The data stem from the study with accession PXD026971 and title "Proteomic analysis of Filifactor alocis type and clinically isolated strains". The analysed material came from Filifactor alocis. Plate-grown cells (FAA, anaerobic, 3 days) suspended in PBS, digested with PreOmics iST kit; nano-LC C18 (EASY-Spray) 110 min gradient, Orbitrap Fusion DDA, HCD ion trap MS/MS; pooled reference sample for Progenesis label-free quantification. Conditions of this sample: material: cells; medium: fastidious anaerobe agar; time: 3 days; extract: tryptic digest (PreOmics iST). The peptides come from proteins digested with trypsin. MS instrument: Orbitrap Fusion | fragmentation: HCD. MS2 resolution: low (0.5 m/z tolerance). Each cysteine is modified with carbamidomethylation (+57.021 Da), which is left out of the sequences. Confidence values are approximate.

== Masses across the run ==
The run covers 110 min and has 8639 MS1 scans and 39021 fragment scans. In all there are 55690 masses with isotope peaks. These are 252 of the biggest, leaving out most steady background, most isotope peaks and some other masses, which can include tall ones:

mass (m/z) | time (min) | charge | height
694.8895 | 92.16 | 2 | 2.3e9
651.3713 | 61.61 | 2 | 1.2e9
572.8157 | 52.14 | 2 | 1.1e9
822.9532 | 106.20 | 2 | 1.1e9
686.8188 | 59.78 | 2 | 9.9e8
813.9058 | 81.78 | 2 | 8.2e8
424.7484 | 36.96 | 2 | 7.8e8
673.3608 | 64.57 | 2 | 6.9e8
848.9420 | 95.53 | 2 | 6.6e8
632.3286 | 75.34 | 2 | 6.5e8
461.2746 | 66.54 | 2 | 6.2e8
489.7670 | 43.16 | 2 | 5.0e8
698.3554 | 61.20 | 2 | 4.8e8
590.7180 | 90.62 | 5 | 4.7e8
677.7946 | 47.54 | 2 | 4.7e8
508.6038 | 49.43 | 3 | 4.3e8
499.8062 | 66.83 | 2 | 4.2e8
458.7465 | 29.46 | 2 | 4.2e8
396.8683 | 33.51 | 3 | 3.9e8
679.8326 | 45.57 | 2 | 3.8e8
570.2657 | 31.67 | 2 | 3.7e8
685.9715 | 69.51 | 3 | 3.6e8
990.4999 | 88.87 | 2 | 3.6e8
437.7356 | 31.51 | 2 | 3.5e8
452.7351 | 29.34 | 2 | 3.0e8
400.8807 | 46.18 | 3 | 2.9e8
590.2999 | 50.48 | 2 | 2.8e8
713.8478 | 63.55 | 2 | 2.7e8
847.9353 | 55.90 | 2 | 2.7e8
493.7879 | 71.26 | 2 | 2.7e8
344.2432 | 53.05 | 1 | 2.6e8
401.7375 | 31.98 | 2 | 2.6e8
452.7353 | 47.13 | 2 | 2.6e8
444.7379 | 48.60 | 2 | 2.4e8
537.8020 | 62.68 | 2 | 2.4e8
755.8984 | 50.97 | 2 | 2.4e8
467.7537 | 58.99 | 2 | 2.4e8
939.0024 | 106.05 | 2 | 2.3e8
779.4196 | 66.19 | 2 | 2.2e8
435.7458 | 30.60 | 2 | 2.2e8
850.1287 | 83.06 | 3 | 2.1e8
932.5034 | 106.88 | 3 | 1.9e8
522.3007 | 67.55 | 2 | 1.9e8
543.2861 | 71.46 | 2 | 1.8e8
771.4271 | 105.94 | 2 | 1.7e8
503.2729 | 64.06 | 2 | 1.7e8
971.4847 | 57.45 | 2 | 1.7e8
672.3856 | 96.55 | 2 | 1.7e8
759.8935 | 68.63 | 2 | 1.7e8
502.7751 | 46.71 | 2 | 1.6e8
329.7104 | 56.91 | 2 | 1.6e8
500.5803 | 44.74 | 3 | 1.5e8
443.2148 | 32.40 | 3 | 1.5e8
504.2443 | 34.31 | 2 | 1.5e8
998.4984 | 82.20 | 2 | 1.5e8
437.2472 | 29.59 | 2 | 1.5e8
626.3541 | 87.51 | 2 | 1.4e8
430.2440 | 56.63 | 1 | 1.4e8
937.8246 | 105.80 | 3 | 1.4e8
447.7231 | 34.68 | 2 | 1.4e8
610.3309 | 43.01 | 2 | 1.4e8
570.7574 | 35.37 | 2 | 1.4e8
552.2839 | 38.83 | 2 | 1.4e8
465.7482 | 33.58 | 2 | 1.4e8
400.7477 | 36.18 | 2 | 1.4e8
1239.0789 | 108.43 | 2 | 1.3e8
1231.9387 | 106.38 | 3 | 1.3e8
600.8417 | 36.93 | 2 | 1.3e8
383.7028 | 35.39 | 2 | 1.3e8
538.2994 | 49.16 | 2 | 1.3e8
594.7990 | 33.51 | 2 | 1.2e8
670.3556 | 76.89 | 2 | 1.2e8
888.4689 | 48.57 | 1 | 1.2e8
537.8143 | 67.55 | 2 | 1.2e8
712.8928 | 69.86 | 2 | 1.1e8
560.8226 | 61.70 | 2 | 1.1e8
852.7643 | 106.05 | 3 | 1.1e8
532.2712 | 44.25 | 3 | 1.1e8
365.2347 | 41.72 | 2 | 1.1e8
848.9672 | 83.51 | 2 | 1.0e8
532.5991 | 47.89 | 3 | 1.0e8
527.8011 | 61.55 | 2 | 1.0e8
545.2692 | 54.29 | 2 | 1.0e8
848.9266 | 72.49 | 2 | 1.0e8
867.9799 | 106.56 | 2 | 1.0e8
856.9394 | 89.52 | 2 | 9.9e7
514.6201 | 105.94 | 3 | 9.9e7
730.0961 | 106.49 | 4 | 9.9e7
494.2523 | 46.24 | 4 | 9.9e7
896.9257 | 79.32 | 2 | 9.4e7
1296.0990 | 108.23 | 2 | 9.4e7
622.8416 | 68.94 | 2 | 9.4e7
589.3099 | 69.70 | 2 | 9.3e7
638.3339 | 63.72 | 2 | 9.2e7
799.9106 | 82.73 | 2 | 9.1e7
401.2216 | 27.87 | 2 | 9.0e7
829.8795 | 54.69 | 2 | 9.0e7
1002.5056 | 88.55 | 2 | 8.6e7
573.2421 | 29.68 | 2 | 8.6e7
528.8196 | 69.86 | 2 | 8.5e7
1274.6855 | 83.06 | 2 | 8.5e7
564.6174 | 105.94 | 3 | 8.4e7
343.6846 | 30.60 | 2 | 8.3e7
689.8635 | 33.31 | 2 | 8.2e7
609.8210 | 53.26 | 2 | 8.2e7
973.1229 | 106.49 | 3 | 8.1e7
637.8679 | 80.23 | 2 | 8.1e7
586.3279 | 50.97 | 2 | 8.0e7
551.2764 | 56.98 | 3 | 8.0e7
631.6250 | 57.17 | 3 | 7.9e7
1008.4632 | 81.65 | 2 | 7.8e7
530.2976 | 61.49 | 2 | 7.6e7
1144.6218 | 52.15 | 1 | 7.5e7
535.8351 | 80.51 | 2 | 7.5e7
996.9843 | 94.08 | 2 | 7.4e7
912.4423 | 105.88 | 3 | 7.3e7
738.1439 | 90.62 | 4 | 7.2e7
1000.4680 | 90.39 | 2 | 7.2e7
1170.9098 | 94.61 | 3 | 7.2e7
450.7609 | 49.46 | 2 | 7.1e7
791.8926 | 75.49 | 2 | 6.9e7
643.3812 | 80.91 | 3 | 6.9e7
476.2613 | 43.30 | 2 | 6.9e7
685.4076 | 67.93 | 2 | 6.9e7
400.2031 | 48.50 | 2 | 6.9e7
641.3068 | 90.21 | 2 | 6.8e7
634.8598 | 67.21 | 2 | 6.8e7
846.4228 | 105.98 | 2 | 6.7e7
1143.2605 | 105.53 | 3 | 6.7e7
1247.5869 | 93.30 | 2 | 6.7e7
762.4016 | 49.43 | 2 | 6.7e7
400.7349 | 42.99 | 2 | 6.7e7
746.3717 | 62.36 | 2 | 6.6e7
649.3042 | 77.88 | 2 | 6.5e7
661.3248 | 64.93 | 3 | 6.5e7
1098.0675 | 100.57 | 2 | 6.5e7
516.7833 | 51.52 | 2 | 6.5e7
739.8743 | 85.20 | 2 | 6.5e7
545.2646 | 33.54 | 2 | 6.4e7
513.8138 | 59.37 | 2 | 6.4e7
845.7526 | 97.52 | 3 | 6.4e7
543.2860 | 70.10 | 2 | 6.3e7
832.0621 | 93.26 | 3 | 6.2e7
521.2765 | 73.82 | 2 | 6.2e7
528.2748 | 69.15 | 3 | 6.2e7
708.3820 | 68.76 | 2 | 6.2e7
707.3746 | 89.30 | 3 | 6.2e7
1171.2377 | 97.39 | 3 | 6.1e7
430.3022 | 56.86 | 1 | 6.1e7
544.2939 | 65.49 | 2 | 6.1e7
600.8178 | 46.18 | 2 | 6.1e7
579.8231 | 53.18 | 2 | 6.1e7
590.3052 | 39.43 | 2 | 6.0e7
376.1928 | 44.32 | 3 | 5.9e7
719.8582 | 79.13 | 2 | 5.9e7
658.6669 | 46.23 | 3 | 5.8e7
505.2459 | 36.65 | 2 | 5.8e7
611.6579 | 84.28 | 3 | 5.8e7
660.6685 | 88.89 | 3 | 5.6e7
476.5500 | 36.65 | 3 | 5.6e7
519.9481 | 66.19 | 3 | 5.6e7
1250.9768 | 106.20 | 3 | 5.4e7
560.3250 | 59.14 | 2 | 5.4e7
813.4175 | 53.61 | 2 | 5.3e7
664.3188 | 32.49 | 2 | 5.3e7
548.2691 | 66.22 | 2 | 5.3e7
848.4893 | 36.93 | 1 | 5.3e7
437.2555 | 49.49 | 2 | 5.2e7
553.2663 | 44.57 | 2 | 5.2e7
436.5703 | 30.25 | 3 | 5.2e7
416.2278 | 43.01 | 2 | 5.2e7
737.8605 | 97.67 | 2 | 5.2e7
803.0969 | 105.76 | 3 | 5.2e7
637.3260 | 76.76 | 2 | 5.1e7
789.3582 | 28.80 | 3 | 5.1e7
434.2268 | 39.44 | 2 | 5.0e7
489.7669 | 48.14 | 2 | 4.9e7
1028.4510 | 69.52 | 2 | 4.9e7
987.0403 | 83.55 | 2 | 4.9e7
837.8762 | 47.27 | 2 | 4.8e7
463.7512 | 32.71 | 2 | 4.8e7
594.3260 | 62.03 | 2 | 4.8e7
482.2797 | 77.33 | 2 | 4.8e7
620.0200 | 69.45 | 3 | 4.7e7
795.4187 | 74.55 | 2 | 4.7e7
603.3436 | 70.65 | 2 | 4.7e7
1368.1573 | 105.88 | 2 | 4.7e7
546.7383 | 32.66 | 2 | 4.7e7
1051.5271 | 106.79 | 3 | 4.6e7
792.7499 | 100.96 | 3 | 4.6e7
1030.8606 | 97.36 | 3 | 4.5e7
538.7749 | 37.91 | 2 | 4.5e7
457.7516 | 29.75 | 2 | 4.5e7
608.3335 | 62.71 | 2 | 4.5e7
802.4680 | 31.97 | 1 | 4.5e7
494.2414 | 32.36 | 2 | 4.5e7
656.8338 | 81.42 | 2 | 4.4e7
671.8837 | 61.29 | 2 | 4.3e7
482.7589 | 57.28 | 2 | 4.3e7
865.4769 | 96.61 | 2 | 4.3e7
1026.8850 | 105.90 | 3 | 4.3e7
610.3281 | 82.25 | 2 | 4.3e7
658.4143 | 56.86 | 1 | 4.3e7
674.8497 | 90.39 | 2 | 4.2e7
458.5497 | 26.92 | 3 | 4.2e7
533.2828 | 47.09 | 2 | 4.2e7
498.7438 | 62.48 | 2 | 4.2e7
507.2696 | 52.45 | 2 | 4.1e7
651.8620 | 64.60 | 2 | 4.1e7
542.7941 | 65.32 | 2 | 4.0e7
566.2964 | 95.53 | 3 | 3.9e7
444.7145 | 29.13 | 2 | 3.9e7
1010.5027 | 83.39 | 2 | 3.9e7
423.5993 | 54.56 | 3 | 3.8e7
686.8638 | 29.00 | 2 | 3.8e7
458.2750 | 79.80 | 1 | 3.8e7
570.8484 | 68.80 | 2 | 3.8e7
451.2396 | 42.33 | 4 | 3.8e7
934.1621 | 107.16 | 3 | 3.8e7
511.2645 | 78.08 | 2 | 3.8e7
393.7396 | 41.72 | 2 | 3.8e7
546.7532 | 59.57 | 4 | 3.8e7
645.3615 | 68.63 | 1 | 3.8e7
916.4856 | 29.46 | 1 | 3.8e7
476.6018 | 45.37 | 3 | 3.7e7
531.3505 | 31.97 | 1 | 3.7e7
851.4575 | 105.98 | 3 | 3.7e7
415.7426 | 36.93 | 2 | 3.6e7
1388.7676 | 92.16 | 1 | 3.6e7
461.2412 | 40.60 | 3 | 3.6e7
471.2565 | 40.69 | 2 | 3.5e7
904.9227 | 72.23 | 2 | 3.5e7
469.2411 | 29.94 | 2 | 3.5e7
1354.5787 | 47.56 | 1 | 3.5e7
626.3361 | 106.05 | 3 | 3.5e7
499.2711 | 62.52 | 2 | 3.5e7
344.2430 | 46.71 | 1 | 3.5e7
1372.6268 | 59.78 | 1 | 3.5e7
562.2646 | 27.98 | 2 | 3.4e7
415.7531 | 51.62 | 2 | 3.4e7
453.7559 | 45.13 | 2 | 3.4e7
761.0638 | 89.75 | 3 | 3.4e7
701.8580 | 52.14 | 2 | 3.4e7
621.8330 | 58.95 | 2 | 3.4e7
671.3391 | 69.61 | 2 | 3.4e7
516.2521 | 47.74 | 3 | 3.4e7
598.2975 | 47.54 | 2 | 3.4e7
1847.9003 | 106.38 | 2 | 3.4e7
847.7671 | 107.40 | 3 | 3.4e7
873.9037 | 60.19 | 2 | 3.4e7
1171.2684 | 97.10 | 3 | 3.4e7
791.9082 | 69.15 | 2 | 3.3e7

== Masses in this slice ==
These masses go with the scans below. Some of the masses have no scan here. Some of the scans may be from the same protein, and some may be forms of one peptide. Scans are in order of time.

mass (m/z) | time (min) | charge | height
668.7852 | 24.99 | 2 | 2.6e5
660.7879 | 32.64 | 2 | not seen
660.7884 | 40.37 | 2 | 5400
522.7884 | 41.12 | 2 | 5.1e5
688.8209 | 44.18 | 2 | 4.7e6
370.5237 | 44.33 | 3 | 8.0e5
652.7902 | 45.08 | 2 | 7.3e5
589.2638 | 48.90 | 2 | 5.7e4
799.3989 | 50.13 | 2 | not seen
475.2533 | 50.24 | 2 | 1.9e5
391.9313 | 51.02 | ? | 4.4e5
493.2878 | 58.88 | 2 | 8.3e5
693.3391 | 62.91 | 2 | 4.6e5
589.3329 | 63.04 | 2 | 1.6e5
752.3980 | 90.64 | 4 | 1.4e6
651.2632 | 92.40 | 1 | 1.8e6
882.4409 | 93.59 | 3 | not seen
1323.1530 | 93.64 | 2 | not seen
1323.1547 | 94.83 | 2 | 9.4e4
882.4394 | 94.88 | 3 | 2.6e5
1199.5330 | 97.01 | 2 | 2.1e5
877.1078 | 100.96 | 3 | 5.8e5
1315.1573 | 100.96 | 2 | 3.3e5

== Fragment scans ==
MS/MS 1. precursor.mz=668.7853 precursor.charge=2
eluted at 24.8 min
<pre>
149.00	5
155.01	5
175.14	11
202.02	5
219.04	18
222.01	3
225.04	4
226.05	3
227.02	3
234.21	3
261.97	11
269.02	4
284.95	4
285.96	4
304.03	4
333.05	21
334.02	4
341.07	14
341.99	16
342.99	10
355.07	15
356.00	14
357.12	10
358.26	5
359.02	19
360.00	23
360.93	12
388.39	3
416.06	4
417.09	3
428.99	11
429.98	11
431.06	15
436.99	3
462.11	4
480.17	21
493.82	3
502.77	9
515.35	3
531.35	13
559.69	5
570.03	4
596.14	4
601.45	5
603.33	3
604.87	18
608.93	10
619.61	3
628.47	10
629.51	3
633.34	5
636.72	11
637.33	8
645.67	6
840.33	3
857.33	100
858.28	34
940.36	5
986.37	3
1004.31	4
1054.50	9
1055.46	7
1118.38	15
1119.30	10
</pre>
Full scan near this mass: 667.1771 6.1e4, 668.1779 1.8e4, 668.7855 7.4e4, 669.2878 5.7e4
First choice: AM(ox)NM(ox)PNDNIER
Confidence: 99%
Alternatives: nothing close
Protein: Probable transcriptional regulatory protein HMPREF0389_00396 (HMPREF0389_00396, D6GS40)
Fragment matches:
  175.14 y1
  202.02 b2-NH3
  219.04 b2
  304.03 y2
  333.05 b3
  462.11 b4-H2O
  480.17 b4
  502.77 y8++
  531.35 y4
  559.69 y9++
  633.34 y10++
  840.33 y7-NH3
  857.33 y7
  858.28 y7 isotope
  986.37 y8-H2O
  1004.31 y8
  1118.38 y9
  1119.30 y9 isotope

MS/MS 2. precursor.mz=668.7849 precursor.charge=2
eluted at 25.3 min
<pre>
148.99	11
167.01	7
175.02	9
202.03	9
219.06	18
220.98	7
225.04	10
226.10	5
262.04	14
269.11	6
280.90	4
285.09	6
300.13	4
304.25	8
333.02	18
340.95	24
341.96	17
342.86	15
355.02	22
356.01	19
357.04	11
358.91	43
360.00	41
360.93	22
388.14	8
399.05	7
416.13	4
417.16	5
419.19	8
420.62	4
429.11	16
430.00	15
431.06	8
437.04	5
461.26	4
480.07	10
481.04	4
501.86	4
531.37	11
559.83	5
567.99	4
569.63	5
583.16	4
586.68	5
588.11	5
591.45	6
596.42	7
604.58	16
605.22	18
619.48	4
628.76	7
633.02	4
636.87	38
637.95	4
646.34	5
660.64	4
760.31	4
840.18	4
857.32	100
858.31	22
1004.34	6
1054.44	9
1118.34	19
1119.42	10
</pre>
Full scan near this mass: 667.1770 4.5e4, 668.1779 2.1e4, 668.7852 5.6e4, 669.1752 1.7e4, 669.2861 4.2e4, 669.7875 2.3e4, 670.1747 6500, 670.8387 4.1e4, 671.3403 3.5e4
The same precursor as scan 1 and at about the same time. Shared peaks include scan 1's b4, y1, y2, y4, y7, y8, y9 and y9++.
First choice: AM(ox)NM(ox)PNDNIER
Confidence: 99%
Alternatives: nothing close
Protein: Probable transcriptional regulatory protein HMPREF0389_00396 (HMPREF0389_00396, D6GS40)
Fragment matches:
  175.02 y1
  219.06 b2
  304.25 y2
  333.02 b3
  417.16 y3
  429.11 y7++
  480.07 b4
  481.04 b4 isotope
  531.37 y4
  559.83 y9++
  646.34 y5
  760.31 y6
  857.32 y7
  858.31 y7 isotope
  1004.34 y8
  1118.34 y9
  1119.42 y9 isotope

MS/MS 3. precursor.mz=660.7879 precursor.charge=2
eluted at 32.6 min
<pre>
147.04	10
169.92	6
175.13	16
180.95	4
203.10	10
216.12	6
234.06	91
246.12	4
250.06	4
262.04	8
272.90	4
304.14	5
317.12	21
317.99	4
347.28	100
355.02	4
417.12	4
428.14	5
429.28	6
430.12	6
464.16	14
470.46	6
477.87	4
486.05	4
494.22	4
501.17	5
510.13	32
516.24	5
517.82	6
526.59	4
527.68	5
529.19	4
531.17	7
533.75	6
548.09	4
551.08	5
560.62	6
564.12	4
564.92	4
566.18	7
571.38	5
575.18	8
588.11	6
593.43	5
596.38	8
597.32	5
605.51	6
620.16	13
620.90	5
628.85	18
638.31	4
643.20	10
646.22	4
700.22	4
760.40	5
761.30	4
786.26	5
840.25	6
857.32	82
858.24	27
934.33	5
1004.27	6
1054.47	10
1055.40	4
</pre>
Against scan 2, this peptide measures about 15.99 Da lighter. Shared peaks include scan 2's y2, y3, y4, y5, y6, y7 and y7++. Shifted by that mass: that scan's b2 to 203.10, b3 to 317.12, b4 to 464.16.
First choice: AMNM(ox)PNDNIER
Confidence: 99%
Alternatives: nothing close
Protein: Probable transcriptional regulatory protein HMPREF0389_00396 (HMPREF0389_00396, D6GS40)
Fragment matches:
  175.13 y1 or a2
  203.10 b2
  304.14 y2
  317.12 b3
  417.12 y3
  429.28 y7++
  464.16 b4
  531.17 y4
  646.22 y5
  760.40 y6
  857.32 y7
  858.24 y7 isotope

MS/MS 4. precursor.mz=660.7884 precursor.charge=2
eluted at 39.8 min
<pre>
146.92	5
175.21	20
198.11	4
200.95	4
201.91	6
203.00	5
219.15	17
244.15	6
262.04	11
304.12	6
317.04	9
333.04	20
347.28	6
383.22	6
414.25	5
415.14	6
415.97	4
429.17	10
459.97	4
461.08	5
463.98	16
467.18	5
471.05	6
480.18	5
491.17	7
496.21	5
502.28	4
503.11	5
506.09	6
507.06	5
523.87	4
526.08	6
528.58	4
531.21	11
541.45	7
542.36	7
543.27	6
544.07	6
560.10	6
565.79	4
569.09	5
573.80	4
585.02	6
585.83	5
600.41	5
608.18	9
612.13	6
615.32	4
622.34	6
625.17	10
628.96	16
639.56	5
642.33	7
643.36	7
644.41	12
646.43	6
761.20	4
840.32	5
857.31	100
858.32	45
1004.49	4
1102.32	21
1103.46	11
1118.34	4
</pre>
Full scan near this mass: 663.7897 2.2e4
The same precursor as scan 3, but 7 min later. A modification may sit on another residue here, which would move the fragments between the two sites. Recurring here: scan 3's b4, y2, y4, y7 and y7++.
First choice: AM(ox)NMPNDNIER
Confidence: 95%
Alternatives: AMNM(ox)PNDNIER [5%]
Protein: Probable transcriptional regulatory protein HMPREF0389_00396 (HMPREF0389_00396, D6GS40)
Fragment matches, assuming the first:
  175.21 y1
  200.95 b2-H2O
  219.15 b2
  304.12 y2
  333.04 b3
  429.17 y7++
  463.98 b4
  531.21 y4
  544.07 b5-NH3
  625.17 y10++
  840.32 y7-NH3
  857.31 y7
  858.32 y7 isotope
  1102.32 y9
  1103.46 y9 isotope
  1118.34 a10

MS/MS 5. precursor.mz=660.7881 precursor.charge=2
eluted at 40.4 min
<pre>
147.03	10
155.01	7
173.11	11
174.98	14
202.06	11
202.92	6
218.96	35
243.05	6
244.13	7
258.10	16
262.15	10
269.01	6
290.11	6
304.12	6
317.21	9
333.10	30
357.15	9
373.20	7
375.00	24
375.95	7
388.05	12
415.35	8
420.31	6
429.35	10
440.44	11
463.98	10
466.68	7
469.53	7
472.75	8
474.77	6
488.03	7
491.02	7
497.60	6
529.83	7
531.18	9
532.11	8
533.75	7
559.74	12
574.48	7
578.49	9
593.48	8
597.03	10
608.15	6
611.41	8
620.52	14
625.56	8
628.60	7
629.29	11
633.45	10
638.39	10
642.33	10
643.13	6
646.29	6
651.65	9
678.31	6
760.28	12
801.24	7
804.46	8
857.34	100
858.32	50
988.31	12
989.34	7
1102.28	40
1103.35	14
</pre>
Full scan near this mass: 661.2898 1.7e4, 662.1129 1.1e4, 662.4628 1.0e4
Same precursor as scan 3, but 8 min later. A modification may sit on another residue here, which would move the fragments between the two sites. Recurring here: that scan's b4, y2, y4, y5, y6, y7 and y7++.
First choice: AM(ox)NMPNDNIER
Confidence: 98%
Alternatives: nothing close
Protein: Probable transcriptional regulatory protein HMPREF0389_00396 (HMPREF0389_00396, D6GS40)
Fragment matches:
  174.98 y1
  218.96 b2
  304.12 y2
  333.10 b3
  429.35 y7++
  463.98 b4
  531.18 y4
  646.29 y5
  651.65 precursor-H2O++
  760.28 y6
  857.34 y7
  858.32 y7 isotope
  988.31 y8
  1102.28 y9
  1103.35 y9 isotope

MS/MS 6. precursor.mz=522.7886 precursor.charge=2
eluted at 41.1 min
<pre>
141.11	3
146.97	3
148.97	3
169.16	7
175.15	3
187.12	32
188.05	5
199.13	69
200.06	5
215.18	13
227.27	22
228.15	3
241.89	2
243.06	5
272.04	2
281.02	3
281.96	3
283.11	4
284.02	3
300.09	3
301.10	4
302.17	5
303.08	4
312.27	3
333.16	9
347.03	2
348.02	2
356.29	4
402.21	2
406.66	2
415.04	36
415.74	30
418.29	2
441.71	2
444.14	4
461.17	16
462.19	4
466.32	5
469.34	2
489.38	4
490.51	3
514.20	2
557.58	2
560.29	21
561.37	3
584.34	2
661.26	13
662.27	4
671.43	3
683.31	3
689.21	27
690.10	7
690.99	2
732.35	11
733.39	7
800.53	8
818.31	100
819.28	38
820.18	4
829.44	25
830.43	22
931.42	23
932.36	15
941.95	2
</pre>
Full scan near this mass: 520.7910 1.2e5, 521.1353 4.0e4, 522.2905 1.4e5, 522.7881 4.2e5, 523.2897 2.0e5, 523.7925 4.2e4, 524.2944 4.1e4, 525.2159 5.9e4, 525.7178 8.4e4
First choice: ILEEVQSAR
Confidence: 99%
Alternatives: nothing close
Protein: Efflux ABC transporter, permease protein (HMPREF0389_01453, D6GTL5)
Fragment matches:
  175.15 y1
  199.13 a2
  227.27 b2
  333.16 y3
  356.29 b3
  444.14 y4-NH3
  461.17 y4
  462.19 y4 isotope
  560.29 y5
  561.37 y5 isotope
  584.34 b5
  689.21 y6
  690.10 y6 isotope
  818.31 y7
  819.28 y7 isotope
  931.42 y8
  932.36 y8 isotope

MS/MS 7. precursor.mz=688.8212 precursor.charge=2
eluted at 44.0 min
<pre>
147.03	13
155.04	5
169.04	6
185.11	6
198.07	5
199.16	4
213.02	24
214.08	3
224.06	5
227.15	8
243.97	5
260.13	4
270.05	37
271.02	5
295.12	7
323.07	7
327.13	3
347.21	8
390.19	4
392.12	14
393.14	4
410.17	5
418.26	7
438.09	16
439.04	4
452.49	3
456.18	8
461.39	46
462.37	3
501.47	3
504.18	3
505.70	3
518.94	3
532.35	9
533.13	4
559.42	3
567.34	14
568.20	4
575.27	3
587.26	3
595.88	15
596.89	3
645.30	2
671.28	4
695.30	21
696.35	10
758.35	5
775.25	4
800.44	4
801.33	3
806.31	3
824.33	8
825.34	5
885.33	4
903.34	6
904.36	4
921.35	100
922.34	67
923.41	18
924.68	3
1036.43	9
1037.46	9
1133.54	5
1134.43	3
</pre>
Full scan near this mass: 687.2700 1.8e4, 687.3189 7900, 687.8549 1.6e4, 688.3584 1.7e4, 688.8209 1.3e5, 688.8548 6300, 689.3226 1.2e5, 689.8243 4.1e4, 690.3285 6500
First choice: EGGPDPEYNASLK
Confidence: 99%
Alternatives: nothing close
Protein: Probable transcriptional regulatory protein HMPREF0389_00396 (HMPREF0389_00396, D6GS40)
Fragment matches:
  147.03 y1
  169.04 b2-H2O
  243.97 b3
  260.13 y2
  323.07 b4-H2O
  347.21 y3
  418.26 y4
  438.09 b5-H2O
  439.04 b5-H2O isotope
  456.18 b5
  461.39 y8++
  532.35 y5
  567.34 y10++
  595.88 y11++
  695.30 y6
  696.35 y6 isotope
  806.31 y7-H2O
  824.33 y7
  825.34 y7 isotope
  903.34 y8-H2O
  921.35 y8
  922.34 y8 isotope
  1036.43 y9
  1133.54 y10
  1134.43 y10 isotope

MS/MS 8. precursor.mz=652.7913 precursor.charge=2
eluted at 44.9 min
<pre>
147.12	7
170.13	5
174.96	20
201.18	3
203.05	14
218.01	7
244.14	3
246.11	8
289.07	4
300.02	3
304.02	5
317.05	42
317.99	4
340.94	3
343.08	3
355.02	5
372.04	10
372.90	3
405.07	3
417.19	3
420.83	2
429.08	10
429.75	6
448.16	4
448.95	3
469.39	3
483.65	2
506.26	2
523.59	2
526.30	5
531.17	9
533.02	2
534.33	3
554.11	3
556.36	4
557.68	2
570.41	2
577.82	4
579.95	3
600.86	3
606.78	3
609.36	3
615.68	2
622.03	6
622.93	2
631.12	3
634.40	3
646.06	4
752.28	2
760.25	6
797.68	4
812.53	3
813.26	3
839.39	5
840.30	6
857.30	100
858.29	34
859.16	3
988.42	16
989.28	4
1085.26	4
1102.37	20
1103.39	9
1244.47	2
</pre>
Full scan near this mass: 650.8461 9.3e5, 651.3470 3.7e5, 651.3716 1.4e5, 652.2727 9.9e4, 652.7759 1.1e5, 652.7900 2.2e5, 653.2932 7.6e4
Compared with scan 3, this peptide measures about 15.99 Da lighter. Recurring here: that scan's b2, b3, y2, y3, y4, y6, y7 and y7++. Shifted by that mass: scan 3's b4 to 448.16.
First choice: AMNMPNDNIER
Confidence: 99%
Alternatives: nothing close
Protein: Probable transcriptional regulatory protein HMPREF0389_00396 (HMPREF0389_00396, D6GS40)
Fragment matches:
  174.96 a2 or y1
  203.05 b2
  289.07 a3
  300.02 b3-NH3
  304.02 y2
  317.05 b3
  372.04 y6-H2O++ or y6-NH3++
  417.19 y3
  429.08 y7++
  448.16 b4
  531.17 y4
  631.12 a6
  760.25 y6
  839.39 y7-H2O
  840.30 y7-NH3
  857.30 y7
  858.29 y7 isotope
  988.42 y8
  989.28 y8 isotope
  1102.37 y9
  1103.39 y9 isotope

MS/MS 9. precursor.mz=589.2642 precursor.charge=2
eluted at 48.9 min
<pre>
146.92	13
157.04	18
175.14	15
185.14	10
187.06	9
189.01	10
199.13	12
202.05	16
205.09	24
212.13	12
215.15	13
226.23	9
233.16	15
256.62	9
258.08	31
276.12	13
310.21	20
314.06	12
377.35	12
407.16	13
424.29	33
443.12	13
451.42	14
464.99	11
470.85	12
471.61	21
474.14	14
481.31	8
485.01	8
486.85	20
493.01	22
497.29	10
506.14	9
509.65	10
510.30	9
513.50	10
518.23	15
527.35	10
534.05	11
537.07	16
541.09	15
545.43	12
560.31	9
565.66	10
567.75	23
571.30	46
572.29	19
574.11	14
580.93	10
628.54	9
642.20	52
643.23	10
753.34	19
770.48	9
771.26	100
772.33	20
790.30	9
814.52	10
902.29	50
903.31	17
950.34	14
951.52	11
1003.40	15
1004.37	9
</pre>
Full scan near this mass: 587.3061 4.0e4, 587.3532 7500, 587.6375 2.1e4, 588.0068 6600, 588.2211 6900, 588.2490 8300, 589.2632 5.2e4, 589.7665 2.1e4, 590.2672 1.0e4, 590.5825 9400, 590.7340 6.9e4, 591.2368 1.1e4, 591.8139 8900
First choice: SSTMEAFNYK
Confidence: 99%
Alternatives: nothing close
Protein: Efflux ABC transporter, permease protein (HMPREF0389_01453, D6GTL5)
Fragment matches:
  146.92 y1 or a2
  157.04 b2-H2O
  175.14 b2
  258.08 b3-H2O
  276.12 b3
  310.21 y2
  407.16 b4
  424.29 y3
  518.23 b5-H2O
  571.30 y4
  572.29 y4 isotope
  642.20 y5
  643.23 y5 isotope
  753.34 y6-H2O
  771.26 y6
  772.33 y6 isotope
  902.29 y7
  903.31 y7 isotope
  1003.40 y8
  1004.37 y8 isotope

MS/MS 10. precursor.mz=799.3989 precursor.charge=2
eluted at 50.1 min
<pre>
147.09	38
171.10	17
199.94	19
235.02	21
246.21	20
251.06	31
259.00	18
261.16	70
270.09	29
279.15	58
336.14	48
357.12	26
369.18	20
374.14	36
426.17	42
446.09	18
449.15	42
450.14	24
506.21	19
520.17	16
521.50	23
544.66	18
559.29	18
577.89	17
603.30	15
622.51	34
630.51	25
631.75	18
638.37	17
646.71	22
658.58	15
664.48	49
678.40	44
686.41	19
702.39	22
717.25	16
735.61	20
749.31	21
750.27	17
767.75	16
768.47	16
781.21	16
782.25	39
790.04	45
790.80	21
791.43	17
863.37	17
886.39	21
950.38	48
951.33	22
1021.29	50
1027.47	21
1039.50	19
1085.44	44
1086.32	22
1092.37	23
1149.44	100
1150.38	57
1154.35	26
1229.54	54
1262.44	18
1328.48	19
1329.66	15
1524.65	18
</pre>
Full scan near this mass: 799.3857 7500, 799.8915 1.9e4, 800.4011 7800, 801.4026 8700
First choice: none found

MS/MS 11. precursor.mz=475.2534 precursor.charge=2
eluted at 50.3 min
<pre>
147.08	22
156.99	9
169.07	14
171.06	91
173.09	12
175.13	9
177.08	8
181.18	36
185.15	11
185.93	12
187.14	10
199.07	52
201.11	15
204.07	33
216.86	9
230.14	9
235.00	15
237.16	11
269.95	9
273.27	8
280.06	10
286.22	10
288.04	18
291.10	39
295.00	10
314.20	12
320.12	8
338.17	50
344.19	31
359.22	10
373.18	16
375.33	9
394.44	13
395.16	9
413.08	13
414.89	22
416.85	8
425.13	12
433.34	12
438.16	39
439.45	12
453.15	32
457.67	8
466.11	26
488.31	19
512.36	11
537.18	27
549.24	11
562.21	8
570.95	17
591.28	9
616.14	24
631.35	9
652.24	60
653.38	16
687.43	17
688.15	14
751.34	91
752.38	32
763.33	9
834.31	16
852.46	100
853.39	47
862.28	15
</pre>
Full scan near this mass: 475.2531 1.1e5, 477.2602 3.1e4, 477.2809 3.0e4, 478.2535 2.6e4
First choice: PTVDVFSGK
Confidence: 99%
Alternatives: nothing close
Protein: Efflux ABC transporter, permease protein (HMPREF0389_01453, D6GTL5)
Fragment matches:
  147.08 y1
  171.06 a2
  199.07 b2
  204.07 y2
  280.06 b3-H2O
  291.10 y3
  395.16 b4-H2O
  413.08 b4
  438.16 y4
  466.11 precursor-H2O++
  512.36 b5
  537.18 y5
  652.24 y6
  653.38 y6 isotope
  751.34 y7
  752.38 y7 isotope
  852.46 y8
  853.39 y8 isotope

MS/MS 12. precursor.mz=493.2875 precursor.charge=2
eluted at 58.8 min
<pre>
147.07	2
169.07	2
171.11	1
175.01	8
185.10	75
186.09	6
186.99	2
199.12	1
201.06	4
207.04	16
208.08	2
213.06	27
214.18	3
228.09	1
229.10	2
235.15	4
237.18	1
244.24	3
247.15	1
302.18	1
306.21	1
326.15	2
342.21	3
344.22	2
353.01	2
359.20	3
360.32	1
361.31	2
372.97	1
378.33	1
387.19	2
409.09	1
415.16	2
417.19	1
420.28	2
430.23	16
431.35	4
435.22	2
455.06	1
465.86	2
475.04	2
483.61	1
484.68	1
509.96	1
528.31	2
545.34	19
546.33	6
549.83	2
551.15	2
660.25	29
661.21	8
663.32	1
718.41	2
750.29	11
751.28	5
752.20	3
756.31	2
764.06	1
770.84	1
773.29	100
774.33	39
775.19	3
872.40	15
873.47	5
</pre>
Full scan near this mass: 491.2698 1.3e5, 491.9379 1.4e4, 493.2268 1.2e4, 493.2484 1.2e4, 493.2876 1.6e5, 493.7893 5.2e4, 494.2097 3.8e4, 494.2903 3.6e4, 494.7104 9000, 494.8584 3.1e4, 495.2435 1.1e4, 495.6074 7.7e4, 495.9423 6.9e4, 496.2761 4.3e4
First choice: IVLDDAALR
Confidence: 99%
Alternatives: nothing close
Protein: Efflux ABC transporter, permease protein (HMPREF0389_01453, D6GTL5)
Fragment matches:
  175.01 y1
  185.10 a2
  213.06 b2
  326.15 b3
  342.21 y3-NH3
  359.20 y3
  387.19 y7++
  430.23 y4
  431.35 y4 isotope
  545.34 y5
  546.33 y5 isotope
  660.25 y6
  661.21 y6 isotope
  756.31 y7-NH3
  773.29 y7
  774.33 y7 isotope
  872.40 y8
  873.47 y8 isotope

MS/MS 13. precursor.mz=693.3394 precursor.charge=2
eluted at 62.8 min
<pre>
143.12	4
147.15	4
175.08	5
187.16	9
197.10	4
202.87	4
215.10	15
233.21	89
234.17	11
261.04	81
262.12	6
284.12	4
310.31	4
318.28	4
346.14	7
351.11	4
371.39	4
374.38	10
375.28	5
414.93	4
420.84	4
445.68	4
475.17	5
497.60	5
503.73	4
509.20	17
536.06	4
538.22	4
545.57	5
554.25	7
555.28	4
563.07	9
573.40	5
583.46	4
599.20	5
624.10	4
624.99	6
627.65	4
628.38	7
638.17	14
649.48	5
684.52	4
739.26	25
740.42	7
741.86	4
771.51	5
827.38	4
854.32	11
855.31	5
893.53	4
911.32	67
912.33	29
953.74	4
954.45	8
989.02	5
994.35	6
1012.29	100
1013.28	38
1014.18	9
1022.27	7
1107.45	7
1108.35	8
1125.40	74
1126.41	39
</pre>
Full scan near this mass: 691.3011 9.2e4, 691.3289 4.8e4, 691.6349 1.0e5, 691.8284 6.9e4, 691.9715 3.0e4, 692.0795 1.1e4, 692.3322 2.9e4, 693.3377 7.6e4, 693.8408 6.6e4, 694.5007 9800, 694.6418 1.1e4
First choice: LFLTGDTEYGNR
Confidence: 99%
Alternatives: nothing close
Protein: Efflux ABC transporter, permease protein (HMPREF0389_01453, D6GTL5)
Fragment matches:
  175.08 y1
  233.21 a2
  261.04 b2
  374.38 b3
  475.17 b4
  509.20 y4
  563.07 y10++
  638.17 y5
  739.26 y6
  740.42 y6 isotope
  854.32 y7
  855.31 y7 isotope
  911.32 y8
  912.33 y8 isotope
  994.35 y9-H2O
  1012.29 y9
  1013.28 y9 isotope
  1107.45 y10-H2O
  1108.35 y10-NH3
  1125.40 y10
  1126.41 y10 isotope

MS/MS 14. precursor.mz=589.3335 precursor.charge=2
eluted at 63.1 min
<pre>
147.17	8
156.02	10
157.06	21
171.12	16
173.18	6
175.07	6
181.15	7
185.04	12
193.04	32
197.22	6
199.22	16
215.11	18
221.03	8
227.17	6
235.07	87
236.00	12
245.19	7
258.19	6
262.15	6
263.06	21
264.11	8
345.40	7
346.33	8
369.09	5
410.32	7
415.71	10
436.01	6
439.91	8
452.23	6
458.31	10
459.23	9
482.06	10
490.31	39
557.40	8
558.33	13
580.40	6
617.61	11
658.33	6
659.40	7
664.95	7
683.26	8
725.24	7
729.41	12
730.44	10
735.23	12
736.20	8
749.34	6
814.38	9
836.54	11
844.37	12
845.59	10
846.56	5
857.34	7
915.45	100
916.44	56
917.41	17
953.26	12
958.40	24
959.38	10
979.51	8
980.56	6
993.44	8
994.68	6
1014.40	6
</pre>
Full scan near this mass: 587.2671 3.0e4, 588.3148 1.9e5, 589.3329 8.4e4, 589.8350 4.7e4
First choice: YVADATVIGIR
Confidence: 99%
Alternatives: nothing close
Protein: Efflux ABC transporter, permease protein (HMPREF0389_01453, D6GTL5)
Fragment matches:
  157.06 y1-H2O
  175.07 y1
  235.07 a2
  245.19 b2-H2O
  263.06 b2
  458.31 y4 or y9++
  557.40 y5
  580.40 precursor-H2O++
  658.33 y6
  729.41 y7
  844.37 y8
  915.45 y9
  916.44 y9 isotope
  1014.40 y10

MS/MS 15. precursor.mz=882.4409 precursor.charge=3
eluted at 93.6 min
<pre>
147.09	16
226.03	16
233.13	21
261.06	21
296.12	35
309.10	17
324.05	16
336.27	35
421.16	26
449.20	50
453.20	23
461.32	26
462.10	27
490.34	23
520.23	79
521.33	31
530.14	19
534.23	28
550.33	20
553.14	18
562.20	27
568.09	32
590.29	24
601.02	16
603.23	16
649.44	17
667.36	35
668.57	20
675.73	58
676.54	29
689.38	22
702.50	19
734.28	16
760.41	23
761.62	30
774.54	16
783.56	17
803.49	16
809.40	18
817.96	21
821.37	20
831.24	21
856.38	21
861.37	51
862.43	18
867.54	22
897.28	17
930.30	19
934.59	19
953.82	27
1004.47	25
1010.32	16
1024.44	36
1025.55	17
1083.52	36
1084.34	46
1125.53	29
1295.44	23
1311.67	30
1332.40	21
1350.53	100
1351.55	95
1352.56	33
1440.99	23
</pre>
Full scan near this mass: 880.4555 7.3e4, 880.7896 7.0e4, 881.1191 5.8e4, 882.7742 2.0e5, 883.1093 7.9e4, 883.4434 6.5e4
First choice: GYDILSAEVSM(ox)IPQTYTAVEGSAVK
Confidence: 99%
Alternatives: nothing close
Protein: Probable transcriptional regulatory protein HMPREF0389_00396 (HMPREF0389_00396, D6GS40)
Fragment matches:
  147.09 y1
  296.12 y6++
  421.16 a4
  449.20 b4
  461.32 y5
  534.23 a5
  562.20 b5
  590.29 y6
  675.73 y13++
  689.38 y7
  760.41 y8
  821.37 a8
  831.24 b8-H2O
  861.37 y9
  862.43 y9 isotope
  930.30 b9-H2O
  934.59 b17-H2O++
  1024.44 y10
  1025.55 y10 isotope
  1125.53 y11
  1295.44 b12
  1350.53 y13
  1351.55 y13 isotope

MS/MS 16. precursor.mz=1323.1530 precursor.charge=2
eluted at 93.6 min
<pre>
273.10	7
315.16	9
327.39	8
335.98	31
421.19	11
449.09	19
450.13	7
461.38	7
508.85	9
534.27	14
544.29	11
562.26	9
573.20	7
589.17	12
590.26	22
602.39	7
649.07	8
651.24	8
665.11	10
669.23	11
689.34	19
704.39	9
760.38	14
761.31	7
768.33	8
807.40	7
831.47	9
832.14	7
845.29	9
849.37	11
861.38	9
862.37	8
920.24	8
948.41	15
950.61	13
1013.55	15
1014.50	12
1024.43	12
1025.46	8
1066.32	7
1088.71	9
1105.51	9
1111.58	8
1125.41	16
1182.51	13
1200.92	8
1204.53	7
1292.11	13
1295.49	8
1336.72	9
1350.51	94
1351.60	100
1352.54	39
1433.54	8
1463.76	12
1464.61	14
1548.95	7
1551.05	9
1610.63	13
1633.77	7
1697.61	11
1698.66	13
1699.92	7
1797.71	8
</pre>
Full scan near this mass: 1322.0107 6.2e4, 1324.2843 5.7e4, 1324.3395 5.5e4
Same neutral mass as scan 15, at another charge and at about the same time. The peaks in common include scan 15's y5, y6, y7, y8, y9, y10, y11 and y13.
First choice: GYDILSAEVSM(ox)IPQTYTAVEGSAVK
Confidence: 99%
Alternatives: nothing close
Protein: Probable transcriptional regulatory protein HMPREF0389_00396 (HMPREF0389_00396, D6GS40)
Fragment matches:
  335.98 b3
  421.19 a4
  449.09 b4
  450.13 b4 isotope
  461.38 y5
  534.27 a5
  544.29 b5-H2O
  562.26 b5
  573.20 y6-NH3
  590.26 y6
  649.07 b6
  689.34 y7
  760.38 y8
  761.31 y8 isotope
  831.47 b8-H2O
  849.37 b8
  861.38 y9
  920.24 a9
  948.41 b9
  1024.43 y10
  1025.46 y10 isotope
  1125.41 y11
  1182.51 b11
  1295.49 b12
  1350.51 y13
  1351.60 y13 isotope
  1463.76 y14
  1610.63 y15
  1697.61 y16
  1698.66 y16 isotope

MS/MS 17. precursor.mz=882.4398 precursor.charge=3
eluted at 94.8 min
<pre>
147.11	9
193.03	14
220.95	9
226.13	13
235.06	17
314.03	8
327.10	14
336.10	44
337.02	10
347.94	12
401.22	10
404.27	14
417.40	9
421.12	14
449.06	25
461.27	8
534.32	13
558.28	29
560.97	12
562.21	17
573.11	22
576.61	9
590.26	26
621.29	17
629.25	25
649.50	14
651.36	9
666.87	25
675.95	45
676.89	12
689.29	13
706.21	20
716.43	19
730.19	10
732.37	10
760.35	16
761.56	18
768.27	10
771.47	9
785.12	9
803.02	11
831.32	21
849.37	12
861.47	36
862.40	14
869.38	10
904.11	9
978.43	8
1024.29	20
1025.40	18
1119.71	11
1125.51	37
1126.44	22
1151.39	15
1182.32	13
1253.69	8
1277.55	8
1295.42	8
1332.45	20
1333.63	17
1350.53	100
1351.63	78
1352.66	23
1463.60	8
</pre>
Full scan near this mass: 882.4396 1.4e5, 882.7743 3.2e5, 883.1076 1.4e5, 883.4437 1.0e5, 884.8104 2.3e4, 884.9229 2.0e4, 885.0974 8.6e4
The same precursor as scan 15. Recurring here: scan 15's y6, y7, y8, y9, y10, y11, y13 and y13++.
First choice: GYDILSAEVSM(ox)IPQTYTAVEGSAVK
Confidence: 99%
Alternatives: nothing close
Protein: Probable transcriptional regulatory protein HMPREF0389_00396 (HMPREF0389_00396, D6GS40)
Fragment matches:
  147.11 y1
  193.03 a2
  220.95 b2
  336.10 b3
  404.27 y4
  421.12 a4
  449.06 b4
  461.27 y5
  562.21 b5
  590.26 y6
  621.29 a6
  675.95 y13++
  689.29 y7
  732.37 y14++
  760.35 y8
  831.32 b8-H2O
  849.37 b8 or y16++
  861.47 y9
  862.40 y9 isotope
  1024.29 y10
  1125.51 y11
  1126.44 y11 isotope
  1182.32 b11
  1253.69 y12
  1277.55 b12-H2O
  1295.42 b12
  1350.53 y13
  1351.63 y13 isotope
  1463.60 y14

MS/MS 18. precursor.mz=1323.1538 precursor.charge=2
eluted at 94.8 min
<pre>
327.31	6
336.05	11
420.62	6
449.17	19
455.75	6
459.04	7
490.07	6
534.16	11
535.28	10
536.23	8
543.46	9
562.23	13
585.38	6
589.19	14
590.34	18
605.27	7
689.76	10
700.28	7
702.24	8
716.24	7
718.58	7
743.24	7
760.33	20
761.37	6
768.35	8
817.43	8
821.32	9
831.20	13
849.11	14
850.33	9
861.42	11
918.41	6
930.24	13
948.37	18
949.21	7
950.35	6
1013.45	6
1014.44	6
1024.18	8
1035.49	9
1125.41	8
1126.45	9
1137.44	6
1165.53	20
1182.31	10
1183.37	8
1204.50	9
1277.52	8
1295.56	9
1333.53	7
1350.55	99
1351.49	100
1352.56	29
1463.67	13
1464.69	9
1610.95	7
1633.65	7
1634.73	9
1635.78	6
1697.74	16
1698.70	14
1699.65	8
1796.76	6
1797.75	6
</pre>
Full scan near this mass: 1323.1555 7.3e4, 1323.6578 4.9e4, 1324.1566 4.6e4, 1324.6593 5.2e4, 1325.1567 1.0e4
The same precursor as scan 16. The peaks in common include scan 16's b12, y6, y8, y9, y11, y13, y14 and y16.
First choice: GYDILSAEVSM(ox)IPQTYTAVEGSAVK
Confidence: 99%
Alternatives: nothing close
Protein: Probable transcriptional regulatory protein HMPREF0389_00396 (HMPREF0389_00396, D6GS40)
Fragment matches:
  336.05 b3
  449.17 b4
  534.16 a5
  562.23 b5
  590.34 y6
  702.24 b7-H2O
  743.24 y8-NH3
  760.33 y8
  761.37 y8 isotope
  821.32 a8
  831.20 b8-H2O
  861.42 y9
  930.24 b9-H2O
  948.37 b9
  949.21 b9 isotope
  1035.49 b10
  1125.41 y11
  1182.31 b11
  1183.37 b11 isotope
  1277.52 b12-H2O
  1295.56 b12
  1333.53 y13-NH3
  1350.55 y13
  1351.49 y13 isotope
  1463.67 y14
  1464.69 y14 isotope
  1697.74 y16
  1698.70 y16 isotope
  1796.76 y17
  1797.75 y17 isotope

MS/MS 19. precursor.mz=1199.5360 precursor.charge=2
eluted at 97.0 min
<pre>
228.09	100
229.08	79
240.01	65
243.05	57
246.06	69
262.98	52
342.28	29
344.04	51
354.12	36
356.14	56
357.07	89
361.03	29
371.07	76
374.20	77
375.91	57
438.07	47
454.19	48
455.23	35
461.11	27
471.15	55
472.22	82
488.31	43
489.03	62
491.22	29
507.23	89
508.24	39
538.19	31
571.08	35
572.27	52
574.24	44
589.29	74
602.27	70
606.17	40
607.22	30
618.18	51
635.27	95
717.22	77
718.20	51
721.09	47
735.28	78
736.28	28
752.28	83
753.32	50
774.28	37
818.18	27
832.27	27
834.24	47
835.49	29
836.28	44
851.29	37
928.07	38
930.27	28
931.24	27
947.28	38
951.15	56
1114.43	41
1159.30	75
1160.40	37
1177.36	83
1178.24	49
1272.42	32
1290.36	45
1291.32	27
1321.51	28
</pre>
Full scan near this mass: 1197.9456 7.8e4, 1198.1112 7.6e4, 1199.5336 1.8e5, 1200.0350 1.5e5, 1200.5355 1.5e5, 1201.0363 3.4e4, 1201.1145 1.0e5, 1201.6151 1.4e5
First choice: LLDM(ox)LDDDDDIQEVYTNQQV
Confidence: 99%
Alternatives: nothing close
Protein: Probable transcriptional regulatory protein HMPREF0389_00396 (HMPREF0389_00396, D6GS40)
Fragment matches:
  228.09 y2-H2O
  246.06 y2
  342.28 b3
  356.14 y3-H2O
  374.20 y3
  461.11 a4
  488.31 y4
  489.03 b4
  589.29 y5
  602.27 b5
  717.22 b6
  752.28 y6
  753.32 y6 isotope
  832.27 b7
  851.29 y7
  930.27 b8-NH3
  947.28 b8
  1177.36 b10
  1178.24 b10 isotope
  1272.42 b11-H2O

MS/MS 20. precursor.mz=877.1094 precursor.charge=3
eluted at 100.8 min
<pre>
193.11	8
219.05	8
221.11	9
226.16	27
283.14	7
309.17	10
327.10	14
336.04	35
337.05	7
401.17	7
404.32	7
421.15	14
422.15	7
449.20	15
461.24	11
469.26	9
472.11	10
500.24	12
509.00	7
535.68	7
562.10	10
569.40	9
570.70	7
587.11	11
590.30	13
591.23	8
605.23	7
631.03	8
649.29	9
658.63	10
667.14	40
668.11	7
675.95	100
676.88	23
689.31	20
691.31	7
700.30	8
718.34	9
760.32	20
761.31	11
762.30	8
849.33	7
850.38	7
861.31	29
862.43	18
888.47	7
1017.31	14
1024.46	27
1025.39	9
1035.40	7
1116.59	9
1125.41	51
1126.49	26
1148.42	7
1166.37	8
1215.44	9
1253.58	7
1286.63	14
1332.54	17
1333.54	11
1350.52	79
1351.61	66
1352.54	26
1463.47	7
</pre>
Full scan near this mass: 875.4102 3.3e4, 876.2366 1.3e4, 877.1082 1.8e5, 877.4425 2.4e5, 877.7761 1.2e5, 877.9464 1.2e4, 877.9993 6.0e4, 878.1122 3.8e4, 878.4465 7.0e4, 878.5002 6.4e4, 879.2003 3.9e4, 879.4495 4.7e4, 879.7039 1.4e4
Against scan 16, the neutral mass is about 15.99 Da lighter. The peaks in common include that scan's y5, y6, y7, y8, y9, y10, y11 and y13. Moved by the same mass: that scan's b11 to 1166.37.
First choice: GYDILSAEVSMIPQTYTAVEGSAVK
Confidence: 99%
Alternatives: nothing close
Protein: Probable transcriptional regulatory protein HMPREF0389_00396 (HMPREF0389_00396, D6GS40)
Fragment matches:
  193.11 a2
  221.11 b2
  336.04 b3
  404.32 y4
  421.15 a4
  449.20 b4
  461.24 y5
  562.10 b5
  590.30 y6
  649.29 b6
  675.95 y13++
  689.31 y7
  760.32 y8
  761.31 y8 isotope
  849.33 b8
  861.31 y9
  862.43 y9 isotope
  1024.46 y10
  1025.39 y10 isotope
  1035.40 b10
  1125.41 y11
  1126.49 y11 isotope
  1166.37 b11
  1253.58 y12
  1286.63 y24++
  1350.52 y13
  1351.61 y13 isotope

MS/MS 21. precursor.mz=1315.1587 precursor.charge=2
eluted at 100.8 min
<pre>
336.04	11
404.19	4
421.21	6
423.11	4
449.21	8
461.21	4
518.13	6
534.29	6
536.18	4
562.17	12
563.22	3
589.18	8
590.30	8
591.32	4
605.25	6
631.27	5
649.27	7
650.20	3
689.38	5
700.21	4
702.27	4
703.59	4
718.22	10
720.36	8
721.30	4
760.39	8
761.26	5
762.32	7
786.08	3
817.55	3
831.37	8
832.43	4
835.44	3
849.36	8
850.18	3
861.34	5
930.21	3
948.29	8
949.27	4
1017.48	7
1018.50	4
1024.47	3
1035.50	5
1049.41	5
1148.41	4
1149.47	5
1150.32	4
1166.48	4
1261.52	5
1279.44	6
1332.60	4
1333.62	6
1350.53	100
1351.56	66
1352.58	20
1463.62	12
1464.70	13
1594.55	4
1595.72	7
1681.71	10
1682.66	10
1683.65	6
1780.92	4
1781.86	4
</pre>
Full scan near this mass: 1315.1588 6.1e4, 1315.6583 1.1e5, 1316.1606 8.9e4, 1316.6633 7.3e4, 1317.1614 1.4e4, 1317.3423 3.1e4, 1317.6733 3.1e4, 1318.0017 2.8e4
The same neutral mass as scan 20, in a different charge state and at about the same time. The peaks in common include scan 20's b11, y4, y5, y7, y8, y9, y10 and y13.
First choice: GYDILSAEVSMIPQTYTAVEGSAVK
Confidence: 99%
Alternatives: nothing close
Protein: Probable transcriptional regulatory protein HMPREF0389_00396 (HMPREF0389_00396, D6GS40)
Fragment matches:
  336.04 b3
  404.19 y4
  421.21 a4
  449.21 b4
  461.21 y5
  534.29 a5
  562.17 b5
  563.22 b5 isotope
  631.27 b6-H2O
  649.27 b6
  650.20 b6 isotope
  689.38 y7
  702.27 b7-H2O
  720.36 b7
  721.30 b7 isotope
  760.39 y8
  761.26 y8 isotope
  831.37 b8-H2O
  832.43 b8-H2O isotope
  849.36 b8
  850.18 b8 isotope
  861.34 y9
  948.29 b9
  949.27 b9 isotope
  1017.48 b10-H2O
  1018.50 b10-H2O isotope
  1024.47 y10
  1035.50 b10
  1148.41 b11-H2O
  1166.48 b11
  1261.52 b12-H2O
  1279.44 b12
  1332.60 y13-H2O
  1333.62 y13-NH3
  1350.53 y13
  1351.56 y13 isotope
  1463.62 y14
  1464.70 y14 isotope
  1681.71 y16
  1682.66 y16 isotope
  1780.92 y17
  1781.86 y17 isotope

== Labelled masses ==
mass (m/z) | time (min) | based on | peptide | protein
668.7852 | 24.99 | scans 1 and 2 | AM(ox)NM(ox)PNDNIER | Probable transcriptional regulatory protein HMPREF0389_00396 (D6GS40)
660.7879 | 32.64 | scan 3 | AMNM(ox)PNDNIER | Probable transcriptional regulatory protein HMPREF0389_00396 (D6GS40)
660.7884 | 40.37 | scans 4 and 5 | AM(ox)NMPNDNIER | Probable transcriptional regulatory protein HMPREF0389_00396 (D6GS40)
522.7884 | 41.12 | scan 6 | ILEEVQSAR | Efflux ABC transporter, permease protein (D6GTL5)
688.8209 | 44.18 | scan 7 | EGGPDPEYNASLK | Probable transcriptional regulatory protein HMPREF0389_00396 (D6GS40)
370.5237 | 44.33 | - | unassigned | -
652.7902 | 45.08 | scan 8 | AMNMPNDNIER | Probable transcriptional regulatory protein HMPREF0389_00396 (D6GS40)
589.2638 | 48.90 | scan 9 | SSTMEAFNYK | Efflux ABC transporter, permease protein (D6GTL5)
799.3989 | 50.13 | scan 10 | unassigned | -
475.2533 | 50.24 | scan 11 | PTVDVFSGK | Efflux ABC transporter, permease protein (D6GTL5)
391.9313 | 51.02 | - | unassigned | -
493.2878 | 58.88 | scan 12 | IVLDDAALR | Efflux ABC transporter, permease protein (D6GTL5)
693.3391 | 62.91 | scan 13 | LFLTGDTEYGNR | Efflux ABC transporter, permease protein (D6GTL5)
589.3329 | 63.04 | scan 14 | YVADATVIGIR | Efflux ABC transporter, permease protein (D6GTL5)
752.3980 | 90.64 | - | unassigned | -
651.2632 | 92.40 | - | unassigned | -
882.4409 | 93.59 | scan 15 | GYDILSAEVSM(ox)IPQTYTAVEGSAVK | Probable transcriptional regulatory protein HMPREF0389_00396 (D6GS40)
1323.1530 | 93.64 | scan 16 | GYDILSAEVSM(ox)IPQTYTAVEGSAVK | Probable transcriptional regulatory protein HMPREF0389_00396 (D6GS40)
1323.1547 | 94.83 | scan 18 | GYDILSAEVSM(ox)IPQTYTAVEGSAVK | Probable transcriptional regulatory protein HMPREF0389_00396 (D6GS40)
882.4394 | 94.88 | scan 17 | GYDILSAEVSM(ox)IPQTYTAVEGSAVK | Probable transcriptional regulatory protein HMPREF0389_00396 (D6GS40)
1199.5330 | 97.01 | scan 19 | LLDM(ox)LDDDDDIQEVYTNQQV | Probable transcriptional regulatory protein HMPREF0389_00396 (D6GS40)
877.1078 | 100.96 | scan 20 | GYDILSAEVSMIPQTYTAVEGSAVK | Probable transcriptional regulatory protein HMPREF0389_00396 (D6GS40)
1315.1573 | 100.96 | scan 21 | GYDILSAEVSMIPQTYTAVEGSAVK | Probable transcriptional regulatory protein HMPREF0389_00396 (D6GS40)

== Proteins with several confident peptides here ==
- Scans 1, 2, 3, 4, 5, 7, 8, 15, 16, 17, 18, 19, 20 and 21: 4 peptides of Probable transcriptional regulatory protein HMPREF0389_00396 (HMPREF0389_00396, D6GS40). These scans cover residues 35-47, 55-65, 189-213 and 218-237 of its 237 residues.
- Scans 6, 9, 11, 12, 13 and 14: 6 peptides of Efflux ABC transporter, permease protein (HMPREF0389_01453, D6GTL5). These scans cover residues 78-86, 112-132, 181-201 and 251-259 of its 454 residues.